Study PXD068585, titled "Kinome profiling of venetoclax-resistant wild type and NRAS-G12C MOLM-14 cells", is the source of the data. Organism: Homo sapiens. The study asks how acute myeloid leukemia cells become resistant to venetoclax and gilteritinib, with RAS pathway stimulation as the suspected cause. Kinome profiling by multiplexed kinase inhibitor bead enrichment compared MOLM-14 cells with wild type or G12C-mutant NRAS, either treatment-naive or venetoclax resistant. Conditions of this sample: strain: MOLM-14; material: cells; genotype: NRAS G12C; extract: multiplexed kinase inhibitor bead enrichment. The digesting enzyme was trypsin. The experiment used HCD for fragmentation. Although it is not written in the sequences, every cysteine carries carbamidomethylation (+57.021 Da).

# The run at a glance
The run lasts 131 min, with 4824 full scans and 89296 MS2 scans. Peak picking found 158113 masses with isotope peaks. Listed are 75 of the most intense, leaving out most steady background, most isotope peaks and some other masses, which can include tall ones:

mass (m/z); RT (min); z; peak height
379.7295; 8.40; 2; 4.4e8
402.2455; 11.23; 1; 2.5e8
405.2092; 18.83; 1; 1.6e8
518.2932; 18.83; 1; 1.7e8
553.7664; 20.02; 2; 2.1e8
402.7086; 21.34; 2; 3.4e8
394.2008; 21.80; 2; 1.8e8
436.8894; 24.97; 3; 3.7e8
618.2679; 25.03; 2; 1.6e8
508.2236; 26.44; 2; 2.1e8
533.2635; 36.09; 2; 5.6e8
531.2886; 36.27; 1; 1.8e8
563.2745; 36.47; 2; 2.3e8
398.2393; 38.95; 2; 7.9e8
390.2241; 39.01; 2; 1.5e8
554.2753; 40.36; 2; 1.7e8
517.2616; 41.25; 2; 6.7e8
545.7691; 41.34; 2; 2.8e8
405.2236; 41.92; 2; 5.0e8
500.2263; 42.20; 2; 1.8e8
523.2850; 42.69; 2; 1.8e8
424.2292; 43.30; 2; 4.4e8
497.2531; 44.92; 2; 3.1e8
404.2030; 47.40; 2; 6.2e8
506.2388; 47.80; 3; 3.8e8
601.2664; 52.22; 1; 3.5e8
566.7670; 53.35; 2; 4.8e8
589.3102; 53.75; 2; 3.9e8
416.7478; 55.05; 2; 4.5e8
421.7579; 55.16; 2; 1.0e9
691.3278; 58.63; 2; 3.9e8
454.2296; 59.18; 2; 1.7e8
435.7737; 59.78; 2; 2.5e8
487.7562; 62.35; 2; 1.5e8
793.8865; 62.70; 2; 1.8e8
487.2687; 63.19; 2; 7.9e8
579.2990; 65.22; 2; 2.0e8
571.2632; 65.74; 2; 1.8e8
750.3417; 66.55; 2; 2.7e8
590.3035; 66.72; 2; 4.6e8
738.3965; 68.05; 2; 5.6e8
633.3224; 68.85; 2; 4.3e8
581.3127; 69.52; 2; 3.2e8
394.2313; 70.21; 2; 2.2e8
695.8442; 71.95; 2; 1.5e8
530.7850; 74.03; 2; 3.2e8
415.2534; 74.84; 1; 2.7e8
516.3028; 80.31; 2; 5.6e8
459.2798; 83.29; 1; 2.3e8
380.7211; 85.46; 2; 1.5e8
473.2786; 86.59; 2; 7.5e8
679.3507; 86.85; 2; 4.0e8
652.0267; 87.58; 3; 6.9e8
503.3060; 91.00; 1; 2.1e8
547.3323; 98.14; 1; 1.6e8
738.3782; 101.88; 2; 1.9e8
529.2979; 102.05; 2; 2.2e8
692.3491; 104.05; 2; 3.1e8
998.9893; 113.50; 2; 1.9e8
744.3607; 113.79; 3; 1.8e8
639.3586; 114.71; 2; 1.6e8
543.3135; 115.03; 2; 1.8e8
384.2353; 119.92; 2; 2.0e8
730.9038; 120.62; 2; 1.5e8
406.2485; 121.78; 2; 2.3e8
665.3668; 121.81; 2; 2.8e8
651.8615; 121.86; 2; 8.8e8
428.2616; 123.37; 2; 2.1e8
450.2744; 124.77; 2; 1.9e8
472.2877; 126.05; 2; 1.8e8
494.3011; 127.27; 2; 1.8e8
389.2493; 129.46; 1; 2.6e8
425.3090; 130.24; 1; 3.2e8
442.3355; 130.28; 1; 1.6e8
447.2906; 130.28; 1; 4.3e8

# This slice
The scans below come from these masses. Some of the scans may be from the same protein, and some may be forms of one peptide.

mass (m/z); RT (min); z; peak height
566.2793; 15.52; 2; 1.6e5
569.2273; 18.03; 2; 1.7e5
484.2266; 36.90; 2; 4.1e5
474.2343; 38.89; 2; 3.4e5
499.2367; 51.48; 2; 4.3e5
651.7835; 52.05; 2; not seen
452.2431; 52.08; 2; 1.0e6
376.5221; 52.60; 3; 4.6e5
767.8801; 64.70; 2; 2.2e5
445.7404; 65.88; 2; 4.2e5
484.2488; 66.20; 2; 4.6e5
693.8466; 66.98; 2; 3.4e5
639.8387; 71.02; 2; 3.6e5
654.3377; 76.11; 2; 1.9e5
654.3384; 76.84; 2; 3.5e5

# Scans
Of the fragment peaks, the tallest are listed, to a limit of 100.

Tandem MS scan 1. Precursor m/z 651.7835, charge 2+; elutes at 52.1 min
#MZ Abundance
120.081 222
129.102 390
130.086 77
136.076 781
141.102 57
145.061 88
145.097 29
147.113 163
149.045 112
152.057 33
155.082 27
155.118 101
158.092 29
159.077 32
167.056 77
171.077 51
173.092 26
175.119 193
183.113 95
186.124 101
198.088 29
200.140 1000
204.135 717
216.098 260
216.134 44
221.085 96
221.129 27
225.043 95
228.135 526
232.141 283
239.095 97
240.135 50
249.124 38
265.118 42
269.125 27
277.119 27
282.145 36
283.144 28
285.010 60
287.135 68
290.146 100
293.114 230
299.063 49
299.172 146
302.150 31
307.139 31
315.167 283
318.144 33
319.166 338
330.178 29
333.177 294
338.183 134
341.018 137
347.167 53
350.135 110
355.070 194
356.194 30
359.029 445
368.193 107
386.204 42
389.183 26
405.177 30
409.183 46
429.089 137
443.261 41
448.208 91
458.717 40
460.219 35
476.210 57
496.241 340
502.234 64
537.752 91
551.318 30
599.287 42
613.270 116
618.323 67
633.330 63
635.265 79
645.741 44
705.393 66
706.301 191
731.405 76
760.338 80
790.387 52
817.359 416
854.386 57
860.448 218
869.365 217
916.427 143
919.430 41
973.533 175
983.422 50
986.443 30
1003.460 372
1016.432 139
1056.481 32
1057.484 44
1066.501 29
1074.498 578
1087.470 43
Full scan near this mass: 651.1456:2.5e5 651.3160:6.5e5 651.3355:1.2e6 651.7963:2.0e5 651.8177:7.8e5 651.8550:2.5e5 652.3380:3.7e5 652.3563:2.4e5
Matched peaks: 120.081 is F immonium, 136.076 is Y immonium, 145.061 is b2, 158.092 is y1-NH3, 175.119 is y1, 198.088 is b3-H2O, 216.098 is b3, 269.125 is b4-H2O, 287.135 is b4, 290.146 is y2, 405.177 is y3, 635.265 is y5, 706.301 is y6, 869.365 is y7, 1016.432 is y8, 1087.470 is y9
Possible identities:
  SGAAFYATEDDR (99%)
Protein: 1-phosphatidylinositol 3-phosphate 5-kinase (PIKFYVE, Q9Y2I7)
Probably mixed in: NIASVGFHEDGR, charge 2, m/z 651.32; its peaks: 228.135 is b2, 232.141 is y2, 299.172 is b3, 347.167 is y3, 386.204 is b4, 476.210 is y4, 613.270 is y5, 760.338 is y6, 817.359 is y7, 916.427 is y8, 1003.460 is y9, 1074.498 is y10

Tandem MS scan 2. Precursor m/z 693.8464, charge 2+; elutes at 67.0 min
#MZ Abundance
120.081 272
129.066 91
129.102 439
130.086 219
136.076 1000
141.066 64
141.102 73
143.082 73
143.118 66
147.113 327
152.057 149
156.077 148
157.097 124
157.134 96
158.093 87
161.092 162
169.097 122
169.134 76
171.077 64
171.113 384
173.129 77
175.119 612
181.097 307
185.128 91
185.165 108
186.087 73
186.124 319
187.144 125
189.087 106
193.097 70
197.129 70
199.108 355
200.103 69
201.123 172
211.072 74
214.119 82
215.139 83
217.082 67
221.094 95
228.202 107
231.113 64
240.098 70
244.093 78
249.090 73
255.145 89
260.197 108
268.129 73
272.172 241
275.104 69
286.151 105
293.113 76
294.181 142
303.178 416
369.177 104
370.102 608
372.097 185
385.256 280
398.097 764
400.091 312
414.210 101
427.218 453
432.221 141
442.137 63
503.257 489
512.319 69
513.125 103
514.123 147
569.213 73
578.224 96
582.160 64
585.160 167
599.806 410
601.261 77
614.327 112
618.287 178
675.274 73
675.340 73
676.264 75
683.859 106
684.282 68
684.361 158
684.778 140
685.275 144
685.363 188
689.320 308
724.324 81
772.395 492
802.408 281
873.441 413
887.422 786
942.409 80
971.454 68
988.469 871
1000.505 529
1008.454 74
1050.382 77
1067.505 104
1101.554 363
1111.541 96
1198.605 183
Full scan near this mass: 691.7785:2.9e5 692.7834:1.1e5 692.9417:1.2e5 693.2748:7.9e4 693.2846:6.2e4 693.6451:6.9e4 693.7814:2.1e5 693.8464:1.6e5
Matched peaks: 158.093 is y1-NH3, 161.092 is a2, 171.077 is b2-H2O, 175.119 is y1, 189.087 is b2, 255.145 is y2-NH3, 268.129 is b3-H2O, 272.172 is y2, 369.177 is b4-H2O, 385.256 is y3, 427.218 is int(PTLD), 599.806 is y11^2, 614.327 is y5, 685.363 is y6, 772.395 is y7, 1000.505 is y9, 1101.554 is y10, 1198.605 is y11
Possible identities:
  TSPTLDSANDLPR (99%)
Protein: 1-phosphatidylinositol 3-phosphate 5-kinase (PIKFYVE, Q9Y2I7)

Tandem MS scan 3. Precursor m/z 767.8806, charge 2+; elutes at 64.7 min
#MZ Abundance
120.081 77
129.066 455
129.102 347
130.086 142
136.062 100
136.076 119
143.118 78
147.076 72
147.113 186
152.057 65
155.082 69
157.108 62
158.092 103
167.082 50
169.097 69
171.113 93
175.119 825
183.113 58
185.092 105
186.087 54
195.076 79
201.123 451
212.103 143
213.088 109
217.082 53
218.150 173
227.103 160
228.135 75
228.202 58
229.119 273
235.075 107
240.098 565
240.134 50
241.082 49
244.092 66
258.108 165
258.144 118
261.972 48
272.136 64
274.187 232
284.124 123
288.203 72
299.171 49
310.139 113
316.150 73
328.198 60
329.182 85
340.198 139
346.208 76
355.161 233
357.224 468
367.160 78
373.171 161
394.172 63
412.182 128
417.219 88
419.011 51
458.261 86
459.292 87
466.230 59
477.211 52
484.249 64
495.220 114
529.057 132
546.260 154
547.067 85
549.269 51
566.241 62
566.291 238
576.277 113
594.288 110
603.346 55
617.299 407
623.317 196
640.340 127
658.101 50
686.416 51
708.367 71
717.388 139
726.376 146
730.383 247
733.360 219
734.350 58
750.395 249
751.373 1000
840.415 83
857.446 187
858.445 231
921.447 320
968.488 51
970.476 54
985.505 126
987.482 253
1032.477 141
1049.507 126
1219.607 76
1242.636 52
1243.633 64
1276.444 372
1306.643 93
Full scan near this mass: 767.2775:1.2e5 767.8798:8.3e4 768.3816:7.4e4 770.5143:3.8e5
Matched peaks: 129.102 is y1-H2O, 130.086 is y1-NH3, 147.113 is y1, 201.123 is a2, 218.150 is y2, 229.119 is b2, 316.150 is b3, 328.198 is y3-H2O, 329.182 is y3-NH3, 346.208 is y3, 355.161 is b4-H2O, 373.171 is b4, 459.292 is y4, 603.346 is y6, 717.388 is y7, 857.446 is y9-CH4SO, 921.447 is y9, 985.505 is y10-CH4SO, 1032.477 is y10-NH3, 1049.507 is y10, 1219.607 is y12, 1242.636 is y13-CH4SO, 1243.633 is y13-CH4SO+i, 1306.643 is y13
Possible identities:
  DLSGLQGM(ox)NGSIQAK (99%)
Protein: 1-phosphatidylinositol 3-phosphate 5-kinase (PIKFYVE, Q9Y2I7)

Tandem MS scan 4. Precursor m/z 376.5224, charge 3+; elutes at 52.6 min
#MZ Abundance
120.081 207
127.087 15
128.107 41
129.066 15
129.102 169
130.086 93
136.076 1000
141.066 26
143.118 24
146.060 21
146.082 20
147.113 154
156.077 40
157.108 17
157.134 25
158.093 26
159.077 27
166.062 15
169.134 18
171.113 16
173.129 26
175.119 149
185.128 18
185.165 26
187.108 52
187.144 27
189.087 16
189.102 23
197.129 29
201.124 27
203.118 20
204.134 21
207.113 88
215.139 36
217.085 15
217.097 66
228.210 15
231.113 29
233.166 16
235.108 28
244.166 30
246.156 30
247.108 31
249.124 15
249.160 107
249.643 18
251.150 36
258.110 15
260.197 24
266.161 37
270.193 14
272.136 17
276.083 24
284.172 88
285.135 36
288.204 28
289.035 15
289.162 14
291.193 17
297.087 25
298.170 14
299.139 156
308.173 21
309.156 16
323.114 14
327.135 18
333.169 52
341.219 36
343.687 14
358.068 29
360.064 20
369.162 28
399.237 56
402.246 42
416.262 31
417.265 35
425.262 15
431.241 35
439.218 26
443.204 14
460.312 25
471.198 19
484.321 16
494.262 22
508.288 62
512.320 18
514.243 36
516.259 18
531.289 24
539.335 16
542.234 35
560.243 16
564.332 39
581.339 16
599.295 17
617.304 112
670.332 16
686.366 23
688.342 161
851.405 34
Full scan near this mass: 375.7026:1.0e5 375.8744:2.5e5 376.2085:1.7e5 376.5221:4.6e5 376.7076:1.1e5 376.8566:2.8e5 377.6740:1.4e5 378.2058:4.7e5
Matched peaks: 120.081 is F immonium, 129.066 is int(AG), 129.102 is y1-H2O, 130.086 is y1-NH3, 136.076 is Y immonium, 147.113 is y1, 207.113 is int(YA-CO), 235.108 is int(YA), 249.160 is a2, 258.110 is int(AGE), 266.161 is y2-H2O, 284.172 is y2, 285.135 is int(FH), 299.139 is int(YY-CO), 309.156 is y5^2, 327.135 is int(YY), 431.241 is y3, 471.198 is int(GEFH), 599.295 is y5-H2O, 617.304 is y5, 670.332 is y6-H2O, 688.342 is y6, 851.405 is y7
Possible identities:
  LYYAGEFHK (99%)
Protein: 1-phosphatidylinositol 3-phosphate 5-kinase (PIKFYVE, Q9Y2I7)

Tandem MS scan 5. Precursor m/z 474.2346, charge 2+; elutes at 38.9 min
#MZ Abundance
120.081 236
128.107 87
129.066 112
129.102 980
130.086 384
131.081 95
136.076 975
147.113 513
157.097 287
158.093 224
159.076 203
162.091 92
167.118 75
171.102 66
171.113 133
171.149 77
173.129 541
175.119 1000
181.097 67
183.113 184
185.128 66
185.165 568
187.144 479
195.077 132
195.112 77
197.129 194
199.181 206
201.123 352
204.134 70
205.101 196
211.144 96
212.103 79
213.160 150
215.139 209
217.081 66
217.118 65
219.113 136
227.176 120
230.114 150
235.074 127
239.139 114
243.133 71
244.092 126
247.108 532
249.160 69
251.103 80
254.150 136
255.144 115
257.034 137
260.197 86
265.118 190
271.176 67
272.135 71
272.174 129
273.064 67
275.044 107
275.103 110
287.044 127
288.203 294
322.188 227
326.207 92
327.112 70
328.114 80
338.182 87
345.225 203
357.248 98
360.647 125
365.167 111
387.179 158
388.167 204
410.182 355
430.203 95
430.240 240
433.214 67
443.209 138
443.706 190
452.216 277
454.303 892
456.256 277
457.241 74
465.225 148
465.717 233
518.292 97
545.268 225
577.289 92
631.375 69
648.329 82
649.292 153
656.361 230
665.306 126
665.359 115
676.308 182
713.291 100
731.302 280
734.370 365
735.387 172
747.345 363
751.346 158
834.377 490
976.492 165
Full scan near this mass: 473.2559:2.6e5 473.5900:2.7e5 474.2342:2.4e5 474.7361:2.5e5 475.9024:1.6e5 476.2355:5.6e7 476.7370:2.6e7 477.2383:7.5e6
Matched peaks: 158.093 is y1-NH3, 173.129 is a2, 175.119 is y1, 183.113 is b2-H2O, 201.123 is b2, 254.150 is b3-H2O, 255.144 is y2-NH3, 272.174 is y2, 365.167 is y7-H2O^2, 430.240 is y4, 465.225 is p-H2O^2, 465.717 is p-NH3^2, 545.268 is y5, 747.345 is y7, 834.377 is y8
Possible identities:
  ISAMDASPR (99%)
Protein: 1-phosphatidylinositol 3-phosphate 5-kinase (PIKFYVE, Q9Y2I7)

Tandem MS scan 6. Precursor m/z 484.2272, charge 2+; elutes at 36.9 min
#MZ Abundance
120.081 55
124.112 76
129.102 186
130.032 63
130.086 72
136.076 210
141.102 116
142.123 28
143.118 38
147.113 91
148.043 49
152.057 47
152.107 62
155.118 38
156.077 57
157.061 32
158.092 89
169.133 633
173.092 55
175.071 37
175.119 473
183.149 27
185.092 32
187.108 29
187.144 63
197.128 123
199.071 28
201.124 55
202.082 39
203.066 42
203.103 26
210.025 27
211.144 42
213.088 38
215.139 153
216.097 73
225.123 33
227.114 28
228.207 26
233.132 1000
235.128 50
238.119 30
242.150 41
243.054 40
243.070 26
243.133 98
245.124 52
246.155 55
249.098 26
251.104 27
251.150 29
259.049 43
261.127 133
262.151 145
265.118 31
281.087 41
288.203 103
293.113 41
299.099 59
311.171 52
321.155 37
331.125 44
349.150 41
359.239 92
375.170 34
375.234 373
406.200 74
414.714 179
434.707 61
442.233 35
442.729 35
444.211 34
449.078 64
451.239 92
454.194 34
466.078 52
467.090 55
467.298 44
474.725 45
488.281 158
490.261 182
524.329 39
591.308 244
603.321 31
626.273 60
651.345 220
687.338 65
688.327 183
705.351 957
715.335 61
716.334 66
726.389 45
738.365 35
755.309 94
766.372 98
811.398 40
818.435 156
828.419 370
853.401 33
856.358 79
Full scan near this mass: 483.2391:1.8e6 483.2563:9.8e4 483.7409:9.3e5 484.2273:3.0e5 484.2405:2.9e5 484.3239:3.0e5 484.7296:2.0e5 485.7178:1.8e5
Matched peaks: 136.076 is Y immonium, 158.092 is y1-NH3, 175.119 is y1, 202.082 is b3, 246.155 is y2, 299.099 is b4-H2O, 359.239 is y3, 488.281 is y4, 651.345 is y5, 766.372 is y6, 853.401 is y7
Possible identities:
  GGSDYELAR (99%)
Protein: 1-phosphatidylinositol 3-phosphate 5-kinase (PIKFYVE, Q9Y2I7)
Probably mixed in: M(ox)INTDLSR, charge 2, m/z 483.24; its peaks: 261.127 is b2, 262.151 is y2, 375.170 is b3, 375.234 is y3, 490.261 is y4, 591.308 is y5, 705.351 is y6, 818.435 is y7

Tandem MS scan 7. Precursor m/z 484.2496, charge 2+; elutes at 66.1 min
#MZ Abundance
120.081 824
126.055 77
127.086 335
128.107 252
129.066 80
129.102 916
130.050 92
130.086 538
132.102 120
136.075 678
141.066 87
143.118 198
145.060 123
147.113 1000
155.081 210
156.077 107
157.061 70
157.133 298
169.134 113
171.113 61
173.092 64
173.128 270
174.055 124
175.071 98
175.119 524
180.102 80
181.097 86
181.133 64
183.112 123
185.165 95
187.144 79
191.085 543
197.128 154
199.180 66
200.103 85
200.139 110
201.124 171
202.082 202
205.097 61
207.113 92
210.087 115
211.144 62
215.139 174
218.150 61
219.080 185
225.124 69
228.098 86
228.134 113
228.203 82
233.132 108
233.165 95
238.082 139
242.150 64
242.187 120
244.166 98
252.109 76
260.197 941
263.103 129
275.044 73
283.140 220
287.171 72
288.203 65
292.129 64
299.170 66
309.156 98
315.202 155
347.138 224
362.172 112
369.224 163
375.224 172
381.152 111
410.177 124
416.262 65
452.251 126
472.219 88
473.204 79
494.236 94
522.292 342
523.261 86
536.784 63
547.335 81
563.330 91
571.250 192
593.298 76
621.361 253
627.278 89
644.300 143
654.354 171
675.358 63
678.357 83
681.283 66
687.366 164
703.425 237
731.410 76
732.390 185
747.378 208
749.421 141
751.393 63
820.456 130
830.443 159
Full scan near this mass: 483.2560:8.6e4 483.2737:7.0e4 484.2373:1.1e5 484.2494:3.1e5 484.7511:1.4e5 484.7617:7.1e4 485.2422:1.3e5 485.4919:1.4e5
Matched peaks: 120.081 is F immonium, 129.102 is y1-H2O, 130.086 is y1-NH3, 147.113 is y1, 155.081 is b2-CH4SO, 191.085 is a2, 219.080 is b2, 242.187 is y2-H2O, 260.197 is y2, 283.140 is b3-CH4SO, 299.170 is int(AQV), 347.138 is b3, 362.172 is int(VFD), 375.224 is y3, 452.251 is p-CH4SO^2, 522.292 is y4, 621.361 is y5, 644.300 is b6-CH4SO, 731.410 is y6-H2O, 732.390 is y6-NH3, 749.421 is y6, 820.456 is y7
Possible identities:
  M(ox)AQVFDLK (99%)
Protein: 1-phosphatidylinositol 3-phosphate 5-kinase (PIKFYVE, Q9Y2I7)

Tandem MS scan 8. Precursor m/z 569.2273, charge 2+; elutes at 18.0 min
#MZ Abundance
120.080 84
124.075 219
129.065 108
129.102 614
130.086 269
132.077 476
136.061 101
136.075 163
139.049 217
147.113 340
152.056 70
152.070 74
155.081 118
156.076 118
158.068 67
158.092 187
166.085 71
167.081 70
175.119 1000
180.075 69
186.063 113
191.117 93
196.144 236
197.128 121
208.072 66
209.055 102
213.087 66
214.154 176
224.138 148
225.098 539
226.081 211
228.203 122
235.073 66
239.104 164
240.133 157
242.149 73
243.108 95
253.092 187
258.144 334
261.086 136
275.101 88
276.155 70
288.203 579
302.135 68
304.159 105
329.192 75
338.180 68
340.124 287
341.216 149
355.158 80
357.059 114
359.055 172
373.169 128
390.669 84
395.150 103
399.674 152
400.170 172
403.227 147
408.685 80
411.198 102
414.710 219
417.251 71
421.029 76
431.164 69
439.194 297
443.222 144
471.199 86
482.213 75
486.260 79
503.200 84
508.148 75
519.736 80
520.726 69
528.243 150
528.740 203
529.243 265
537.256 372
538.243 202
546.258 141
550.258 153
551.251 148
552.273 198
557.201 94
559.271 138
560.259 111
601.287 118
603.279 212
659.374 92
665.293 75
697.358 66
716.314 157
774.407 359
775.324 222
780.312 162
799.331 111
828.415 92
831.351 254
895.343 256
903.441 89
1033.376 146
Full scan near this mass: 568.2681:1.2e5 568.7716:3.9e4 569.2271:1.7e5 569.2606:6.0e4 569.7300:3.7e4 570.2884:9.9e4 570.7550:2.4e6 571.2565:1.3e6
Matched peaks: 158.092 is y1-NH3, 175.119 is y1, 225.098 is b2-H2O, 226.081 is b2-NH3, 243.108 is b2, 288.203 is y2, 340.124 is b3-H2O, 390.669 is y6^2, 403.227 is y3, 503.200 is y8-H2O^2, 550.258 is y4, 665.293 is y5, 716.314 is y6-CH4SO, 780.312 is y6, 895.343 is y7
Possible identities:
  NQDDDM(ox)DIR (98%)
Protein: 1-phosphatidylinositol 3-phosphate 5-kinase (PIKFYVE, Q9Y2I7)

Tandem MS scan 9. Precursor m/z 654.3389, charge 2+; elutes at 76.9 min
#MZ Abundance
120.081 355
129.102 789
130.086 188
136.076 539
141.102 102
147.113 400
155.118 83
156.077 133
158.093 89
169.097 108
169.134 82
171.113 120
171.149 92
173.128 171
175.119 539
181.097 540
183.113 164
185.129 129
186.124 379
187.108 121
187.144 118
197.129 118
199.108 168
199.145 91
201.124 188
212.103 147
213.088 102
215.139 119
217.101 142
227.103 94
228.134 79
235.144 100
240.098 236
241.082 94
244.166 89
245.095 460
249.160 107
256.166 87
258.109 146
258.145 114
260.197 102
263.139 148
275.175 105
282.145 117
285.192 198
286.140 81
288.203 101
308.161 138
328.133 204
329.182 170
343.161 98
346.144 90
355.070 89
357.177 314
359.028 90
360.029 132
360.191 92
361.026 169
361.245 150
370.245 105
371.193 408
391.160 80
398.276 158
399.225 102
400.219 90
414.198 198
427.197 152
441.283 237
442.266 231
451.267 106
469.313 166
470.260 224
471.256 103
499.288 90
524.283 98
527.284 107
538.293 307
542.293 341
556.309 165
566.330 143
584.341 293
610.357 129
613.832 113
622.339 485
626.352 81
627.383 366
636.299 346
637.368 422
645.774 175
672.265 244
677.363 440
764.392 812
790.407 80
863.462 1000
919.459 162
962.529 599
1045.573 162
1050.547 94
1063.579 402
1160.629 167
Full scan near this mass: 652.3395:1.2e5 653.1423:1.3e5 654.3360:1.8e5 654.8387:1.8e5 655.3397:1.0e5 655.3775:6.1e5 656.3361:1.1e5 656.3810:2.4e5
Matched peaks: 136.076 is Y immonium, 158.093 is y1-NH3, 175.119 is y1, 181.097 is b2-CH4SO, 217.101 is a2, 245.095 is b2, 282.145 is b3-CH4SO, 328.133 is b3-H2O, 346.144 is b3, 427.197 is b4-H2O, 451.267 is y3, 622.339 is p-CH4SO^2, 677.363 is y5, 764.392 is y6, 863.462 is y7, 962.529 is y8, 1045.573 is y9-H2O, 1063.579 is y9, 1160.629 is y10
Possible identities:
  M(ox)PTVVSPELYR (99%)
Protein: 1-phosphatidylinositol 3-phosphate 5-kinase (PIKFYVE, Q9Y2I7)

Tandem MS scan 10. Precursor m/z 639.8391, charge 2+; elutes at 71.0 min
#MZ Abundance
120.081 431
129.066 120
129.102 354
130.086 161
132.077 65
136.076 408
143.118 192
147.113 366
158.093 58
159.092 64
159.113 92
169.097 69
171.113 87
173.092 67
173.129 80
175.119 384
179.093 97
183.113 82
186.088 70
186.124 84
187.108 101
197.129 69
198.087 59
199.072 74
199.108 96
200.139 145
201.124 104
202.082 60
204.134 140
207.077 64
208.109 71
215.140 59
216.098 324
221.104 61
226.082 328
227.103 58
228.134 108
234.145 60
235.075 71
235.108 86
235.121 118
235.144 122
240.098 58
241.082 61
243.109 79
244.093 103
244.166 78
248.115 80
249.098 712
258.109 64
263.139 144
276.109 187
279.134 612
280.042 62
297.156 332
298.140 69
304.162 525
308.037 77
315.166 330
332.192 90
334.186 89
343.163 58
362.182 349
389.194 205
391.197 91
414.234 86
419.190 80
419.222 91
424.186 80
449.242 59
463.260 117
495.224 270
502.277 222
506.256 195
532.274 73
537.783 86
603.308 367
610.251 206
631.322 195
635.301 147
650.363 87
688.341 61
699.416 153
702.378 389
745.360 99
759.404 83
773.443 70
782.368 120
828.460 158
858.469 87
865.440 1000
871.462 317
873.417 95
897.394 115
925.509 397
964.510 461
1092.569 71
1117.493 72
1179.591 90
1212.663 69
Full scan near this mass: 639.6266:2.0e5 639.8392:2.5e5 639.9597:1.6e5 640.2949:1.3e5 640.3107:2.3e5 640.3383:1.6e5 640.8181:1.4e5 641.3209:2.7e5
Matched peaks: 136.076 is Y immonium, 158.093 is y1-NH3, 159.113 is a2, 169.097 is b2-H2O, 175.119 is y1, 187.108 is b2, 297.156 is b3-H2O, 298.140 is b3-NH3, 304.162 is y2, 315.166 is b3, 391.197 is int(QVY), 414.234 is b4, 419.190 is y3, 532.274 is y4, 537.783 is y9-H2O^2, 603.308 is y5, 631.322 is p-NH3^2, 702.378 is y6, 865.440 is y7, 964.510 is y8, 1092.569 is y9, 1179.591 is y10
Possible identities:
  VSQVYVAIDER (99%)
Protein: 1-phosphatidylinositol 3-phosphate 5-kinase (PIKFYVE, Q9Y2I7)

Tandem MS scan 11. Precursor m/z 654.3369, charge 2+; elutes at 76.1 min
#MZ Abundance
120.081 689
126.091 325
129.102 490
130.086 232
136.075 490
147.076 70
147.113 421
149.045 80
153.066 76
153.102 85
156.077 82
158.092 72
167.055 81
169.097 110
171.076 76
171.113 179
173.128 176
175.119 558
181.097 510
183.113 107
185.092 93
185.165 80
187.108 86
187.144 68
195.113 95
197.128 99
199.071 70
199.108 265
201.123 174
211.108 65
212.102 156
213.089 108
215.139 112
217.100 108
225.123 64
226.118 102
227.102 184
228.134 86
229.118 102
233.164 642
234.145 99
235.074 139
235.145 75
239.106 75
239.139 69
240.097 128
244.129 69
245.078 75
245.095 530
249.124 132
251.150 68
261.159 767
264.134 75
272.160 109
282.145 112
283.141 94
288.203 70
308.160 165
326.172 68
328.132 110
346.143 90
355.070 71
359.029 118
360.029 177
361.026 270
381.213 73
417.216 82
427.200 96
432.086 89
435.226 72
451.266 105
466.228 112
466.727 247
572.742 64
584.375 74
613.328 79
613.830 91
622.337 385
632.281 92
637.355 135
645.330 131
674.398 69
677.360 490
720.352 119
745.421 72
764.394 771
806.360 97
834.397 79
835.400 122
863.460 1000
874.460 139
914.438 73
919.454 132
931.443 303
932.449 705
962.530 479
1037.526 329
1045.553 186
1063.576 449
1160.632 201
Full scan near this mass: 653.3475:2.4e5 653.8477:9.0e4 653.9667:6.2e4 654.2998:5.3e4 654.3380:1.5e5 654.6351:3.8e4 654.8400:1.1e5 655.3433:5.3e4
Same precursor as scan 9. Recurring here: scan 9's y1, y3, y5, y6, y7, y8, y9 and y10.
Matched peaks: 136.075 is Y immonium, 158.092 is y1-NH3, 175.119 is y1, 181.097 is b2-CH4SO, 217.100 is a2, 245.095 is b2, 282.145 is b3-CH4SO, 328.132 is b3-H2O, 346.143 is b3, 381.213 is b4-CH4SO, 427.200 is b4-H2O, 451.266 is y3, 622.337 is p-CH4SO^2, 645.330 is p-H2O^2, 677.360 is y5, 764.394 is y6, 863.460 is y7, 962.530 is y8, 1063.576 is y9, 1160.632 is y10
Possible identities:
  M(ox)PTVVSPELYR (99%)
Protein: 1-phosphatidylinositol 3-phosphate 5-kinase (PIKFYVE, Q9Y2I7)

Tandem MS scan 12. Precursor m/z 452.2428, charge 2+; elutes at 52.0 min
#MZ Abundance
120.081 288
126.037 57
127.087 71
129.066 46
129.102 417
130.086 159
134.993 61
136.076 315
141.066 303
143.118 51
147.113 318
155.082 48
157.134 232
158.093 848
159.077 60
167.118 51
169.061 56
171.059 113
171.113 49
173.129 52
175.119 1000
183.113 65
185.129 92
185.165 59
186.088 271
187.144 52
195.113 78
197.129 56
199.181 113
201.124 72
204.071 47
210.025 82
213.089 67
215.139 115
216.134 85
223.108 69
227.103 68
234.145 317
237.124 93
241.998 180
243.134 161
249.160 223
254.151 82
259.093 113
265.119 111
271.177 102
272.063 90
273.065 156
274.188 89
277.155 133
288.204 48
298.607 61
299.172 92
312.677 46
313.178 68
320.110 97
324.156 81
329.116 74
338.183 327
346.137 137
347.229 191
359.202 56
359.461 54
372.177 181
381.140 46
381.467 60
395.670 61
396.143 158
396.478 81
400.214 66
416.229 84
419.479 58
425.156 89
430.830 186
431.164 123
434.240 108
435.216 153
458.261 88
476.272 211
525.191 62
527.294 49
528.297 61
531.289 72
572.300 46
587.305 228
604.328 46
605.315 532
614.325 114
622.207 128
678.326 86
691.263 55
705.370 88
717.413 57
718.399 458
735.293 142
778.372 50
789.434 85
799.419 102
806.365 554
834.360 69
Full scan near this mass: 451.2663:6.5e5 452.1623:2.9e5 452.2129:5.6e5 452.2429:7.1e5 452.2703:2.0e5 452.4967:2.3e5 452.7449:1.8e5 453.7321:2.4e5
Matched peaks: 129.102 is y1-H2O, 130.086 is y1-NH3, 147.113 is y1, 158.093 is a2, 169.061 is b2-NH3, 186.088 is b2, 216.134 is y2-H2O, 234.145 is y2, 271.177 is a3, 299.172 is b3, 347.229 is y3, 372.177 is int(LEE), 458.261 is y4-H2O, 476.272 is y4, 587.305 is y5-H2O, 605.315 is y5, 718.399 is y6, 789.434 is y7
Possible identities:
  NALEELSK (99%)
Protein: 1-phosphatidylinositol 3-phosphate 5-kinase (PIKFYVE, Q9Y2I7)

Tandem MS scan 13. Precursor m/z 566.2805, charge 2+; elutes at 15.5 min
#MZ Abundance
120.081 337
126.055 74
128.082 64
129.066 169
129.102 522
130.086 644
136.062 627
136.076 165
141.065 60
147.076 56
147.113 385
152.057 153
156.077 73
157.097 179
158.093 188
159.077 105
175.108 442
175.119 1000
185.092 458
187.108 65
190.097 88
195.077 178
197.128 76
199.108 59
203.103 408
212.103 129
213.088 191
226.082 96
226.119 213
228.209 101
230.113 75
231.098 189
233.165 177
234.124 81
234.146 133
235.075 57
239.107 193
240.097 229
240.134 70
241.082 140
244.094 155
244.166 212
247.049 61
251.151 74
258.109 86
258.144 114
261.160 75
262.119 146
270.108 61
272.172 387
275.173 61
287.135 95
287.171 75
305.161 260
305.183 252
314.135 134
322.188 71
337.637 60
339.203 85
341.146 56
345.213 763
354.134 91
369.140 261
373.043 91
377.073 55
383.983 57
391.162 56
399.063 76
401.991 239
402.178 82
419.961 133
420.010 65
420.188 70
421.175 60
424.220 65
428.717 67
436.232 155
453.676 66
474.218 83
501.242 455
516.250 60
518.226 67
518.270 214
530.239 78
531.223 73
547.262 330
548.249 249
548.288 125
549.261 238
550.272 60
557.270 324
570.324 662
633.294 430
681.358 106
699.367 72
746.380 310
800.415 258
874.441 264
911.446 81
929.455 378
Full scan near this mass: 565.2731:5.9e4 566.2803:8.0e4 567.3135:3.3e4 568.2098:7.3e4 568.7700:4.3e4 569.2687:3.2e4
Matched peaks: 129.102 is y1-H2O, 130.086 is y1-NH3, 147.113 is y1, 175.108 is a2, 185.092 is b2-H2O, 203.103 is b2, 314.135 is b3-H2O, 345.213 is y3, 424.220 is int(PQPT), 557.270 is p-H2O^2, 570.324 is y5, 681.358 is y6-H2O, 699.367 is y6, 800.415 is y7, 911.446 is y8-H2O, 929.455 is y8
Possible identities:
  TTETEPQPTK (99%)
Protein: 1-phosphatidylinositol 3-phosphate 5-kinase (PIKFYVE, Q9Y2I7)

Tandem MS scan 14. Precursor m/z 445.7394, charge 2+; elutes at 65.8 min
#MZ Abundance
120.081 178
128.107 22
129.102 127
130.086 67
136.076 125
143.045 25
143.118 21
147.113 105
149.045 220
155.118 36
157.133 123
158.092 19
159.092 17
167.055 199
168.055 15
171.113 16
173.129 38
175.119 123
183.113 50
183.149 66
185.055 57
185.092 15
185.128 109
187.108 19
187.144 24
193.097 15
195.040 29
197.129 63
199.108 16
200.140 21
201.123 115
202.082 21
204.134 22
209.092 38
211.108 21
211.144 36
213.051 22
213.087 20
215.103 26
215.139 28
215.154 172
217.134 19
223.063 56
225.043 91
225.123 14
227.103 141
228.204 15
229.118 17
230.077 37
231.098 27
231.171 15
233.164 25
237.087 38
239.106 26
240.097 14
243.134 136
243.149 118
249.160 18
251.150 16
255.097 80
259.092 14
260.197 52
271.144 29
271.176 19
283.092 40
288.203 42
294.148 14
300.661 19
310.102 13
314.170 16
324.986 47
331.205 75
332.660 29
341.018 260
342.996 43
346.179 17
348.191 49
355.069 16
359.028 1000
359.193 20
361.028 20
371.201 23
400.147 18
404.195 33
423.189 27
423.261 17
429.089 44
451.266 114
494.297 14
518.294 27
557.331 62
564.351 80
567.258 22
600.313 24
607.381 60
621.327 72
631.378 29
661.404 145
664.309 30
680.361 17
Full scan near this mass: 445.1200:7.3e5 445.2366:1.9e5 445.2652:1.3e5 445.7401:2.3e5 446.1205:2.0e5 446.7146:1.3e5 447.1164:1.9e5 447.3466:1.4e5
Matched peaks: 136.076 is Y immonium, 158.092 is y1-NH3, 175.119 is y1, 202.082 is a2, 213.051 is b2-NH3, 230.077 is b2, 271.176 is y2-NH3, 288.203 is y2, 310.102 is b3-NH3, 331.205 is y5^2, 423.189 is b4-NH3, 451.266 is y3, 564.351 is y4, 661.404 is y5
Possible identities:
  DNPLYIR (90%)
Protein: 1-phosphatidylinositol 3-phosphate 5-kinase (PIKFYVE, Q9Y2I7)

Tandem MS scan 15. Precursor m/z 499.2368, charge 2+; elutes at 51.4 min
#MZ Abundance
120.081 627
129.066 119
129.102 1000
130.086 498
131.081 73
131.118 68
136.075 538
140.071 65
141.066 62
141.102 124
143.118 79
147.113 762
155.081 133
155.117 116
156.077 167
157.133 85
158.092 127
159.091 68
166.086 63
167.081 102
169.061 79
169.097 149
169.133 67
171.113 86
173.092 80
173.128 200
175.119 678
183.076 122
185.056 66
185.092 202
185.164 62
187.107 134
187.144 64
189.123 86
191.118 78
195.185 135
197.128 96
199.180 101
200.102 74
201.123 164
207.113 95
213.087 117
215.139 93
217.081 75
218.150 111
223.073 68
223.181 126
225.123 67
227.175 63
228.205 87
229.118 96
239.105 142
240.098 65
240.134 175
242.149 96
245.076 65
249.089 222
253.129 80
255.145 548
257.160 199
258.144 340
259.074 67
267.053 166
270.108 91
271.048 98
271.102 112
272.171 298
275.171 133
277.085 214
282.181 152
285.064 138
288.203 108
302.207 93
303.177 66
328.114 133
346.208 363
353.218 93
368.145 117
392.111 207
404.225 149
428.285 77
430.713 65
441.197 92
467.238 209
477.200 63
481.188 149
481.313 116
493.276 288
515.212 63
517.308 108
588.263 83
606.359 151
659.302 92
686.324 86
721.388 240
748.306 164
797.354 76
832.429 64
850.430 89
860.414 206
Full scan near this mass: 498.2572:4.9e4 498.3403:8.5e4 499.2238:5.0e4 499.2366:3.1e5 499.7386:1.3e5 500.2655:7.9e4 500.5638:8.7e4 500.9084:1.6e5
Matched peaks: 120.081 is F immonium, 129.102 is y1-H2O, 130.086 is y1-NH3, 147.113 is y1, 213.087 is b2-CH4SO, 249.089 is a2, 257.160 is y2-H2O, 258.144 is y2-NH3, 259.074 is b2-H2O, 275.171 is y2, 277.085 is b2, 328.114 is b3-CH4SO, 346.208 is y3, 392.111 is b3, 441.197 is b4-CH4SO, 467.238 is p-CH4SO^2, 493.276 is y4, 588.263 is b5-CH4SO, 606.359 is y5, 659.302 is b6-CH4SO, 721.388 is y6, 850.430 is y7
Possible identities:
  M(ox)EDIFAQK (99%)
Protein: 1-phosphatidylinositol 3-phosphate 5-kinase (PIKFYVE, Q9Y2I7)

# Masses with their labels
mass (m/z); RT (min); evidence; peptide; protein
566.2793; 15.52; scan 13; TTETEPQPTK; PIKFYVE
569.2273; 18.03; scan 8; NQDDDM(ox)DIR; PIKFYVE
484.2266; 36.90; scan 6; GGSDYELAR; PIKFYVE
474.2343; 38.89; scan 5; ISAMDASPR; PIKFYVE
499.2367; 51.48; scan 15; M(ox)EDIFAQK; PIKFYVE
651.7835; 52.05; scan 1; SGAAFYATEDDR; PIKFYVE
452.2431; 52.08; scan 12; NALEELSK; PIKFYVE
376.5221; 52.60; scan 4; LYYAGEFHK; PIKFYVE
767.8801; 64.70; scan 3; DLSGLQGM(ox)NGSIQAK; PIKFYVE
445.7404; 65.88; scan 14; DNPLYIR; PIKFYVE
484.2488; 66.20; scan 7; M(ox)AQVFDLK; PIKFYVE
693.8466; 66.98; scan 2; TSPTLDSANDLPR; PIKFYVE
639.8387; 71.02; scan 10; VSQVYVAIDER; PIKFYVE
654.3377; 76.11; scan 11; M(ox)PTVVSPELYR; PIKFYVE
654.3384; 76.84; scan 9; M(ox)PTVVSPELYR; PIKFYVE

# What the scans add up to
- Scans 1, 2, 3, 4, 5, 6, 7, 8, 9, 10, 11, 12, 13, 14 and 15: 14 peptides of 1-phosphatidylinositol 3-phosphate 5-kinase (PIKFYVE, Q9Y2I7). These scans cover residues 7-19, 654-662, 843-851, 1109-1123, 1420-1430, 1447-1454, 1538-1546, 1682-1689, 1729-1738, 1824-1832, 1862-1873, 1946-1953, 1985-1991 and 2063-2073 of its 2098 residues.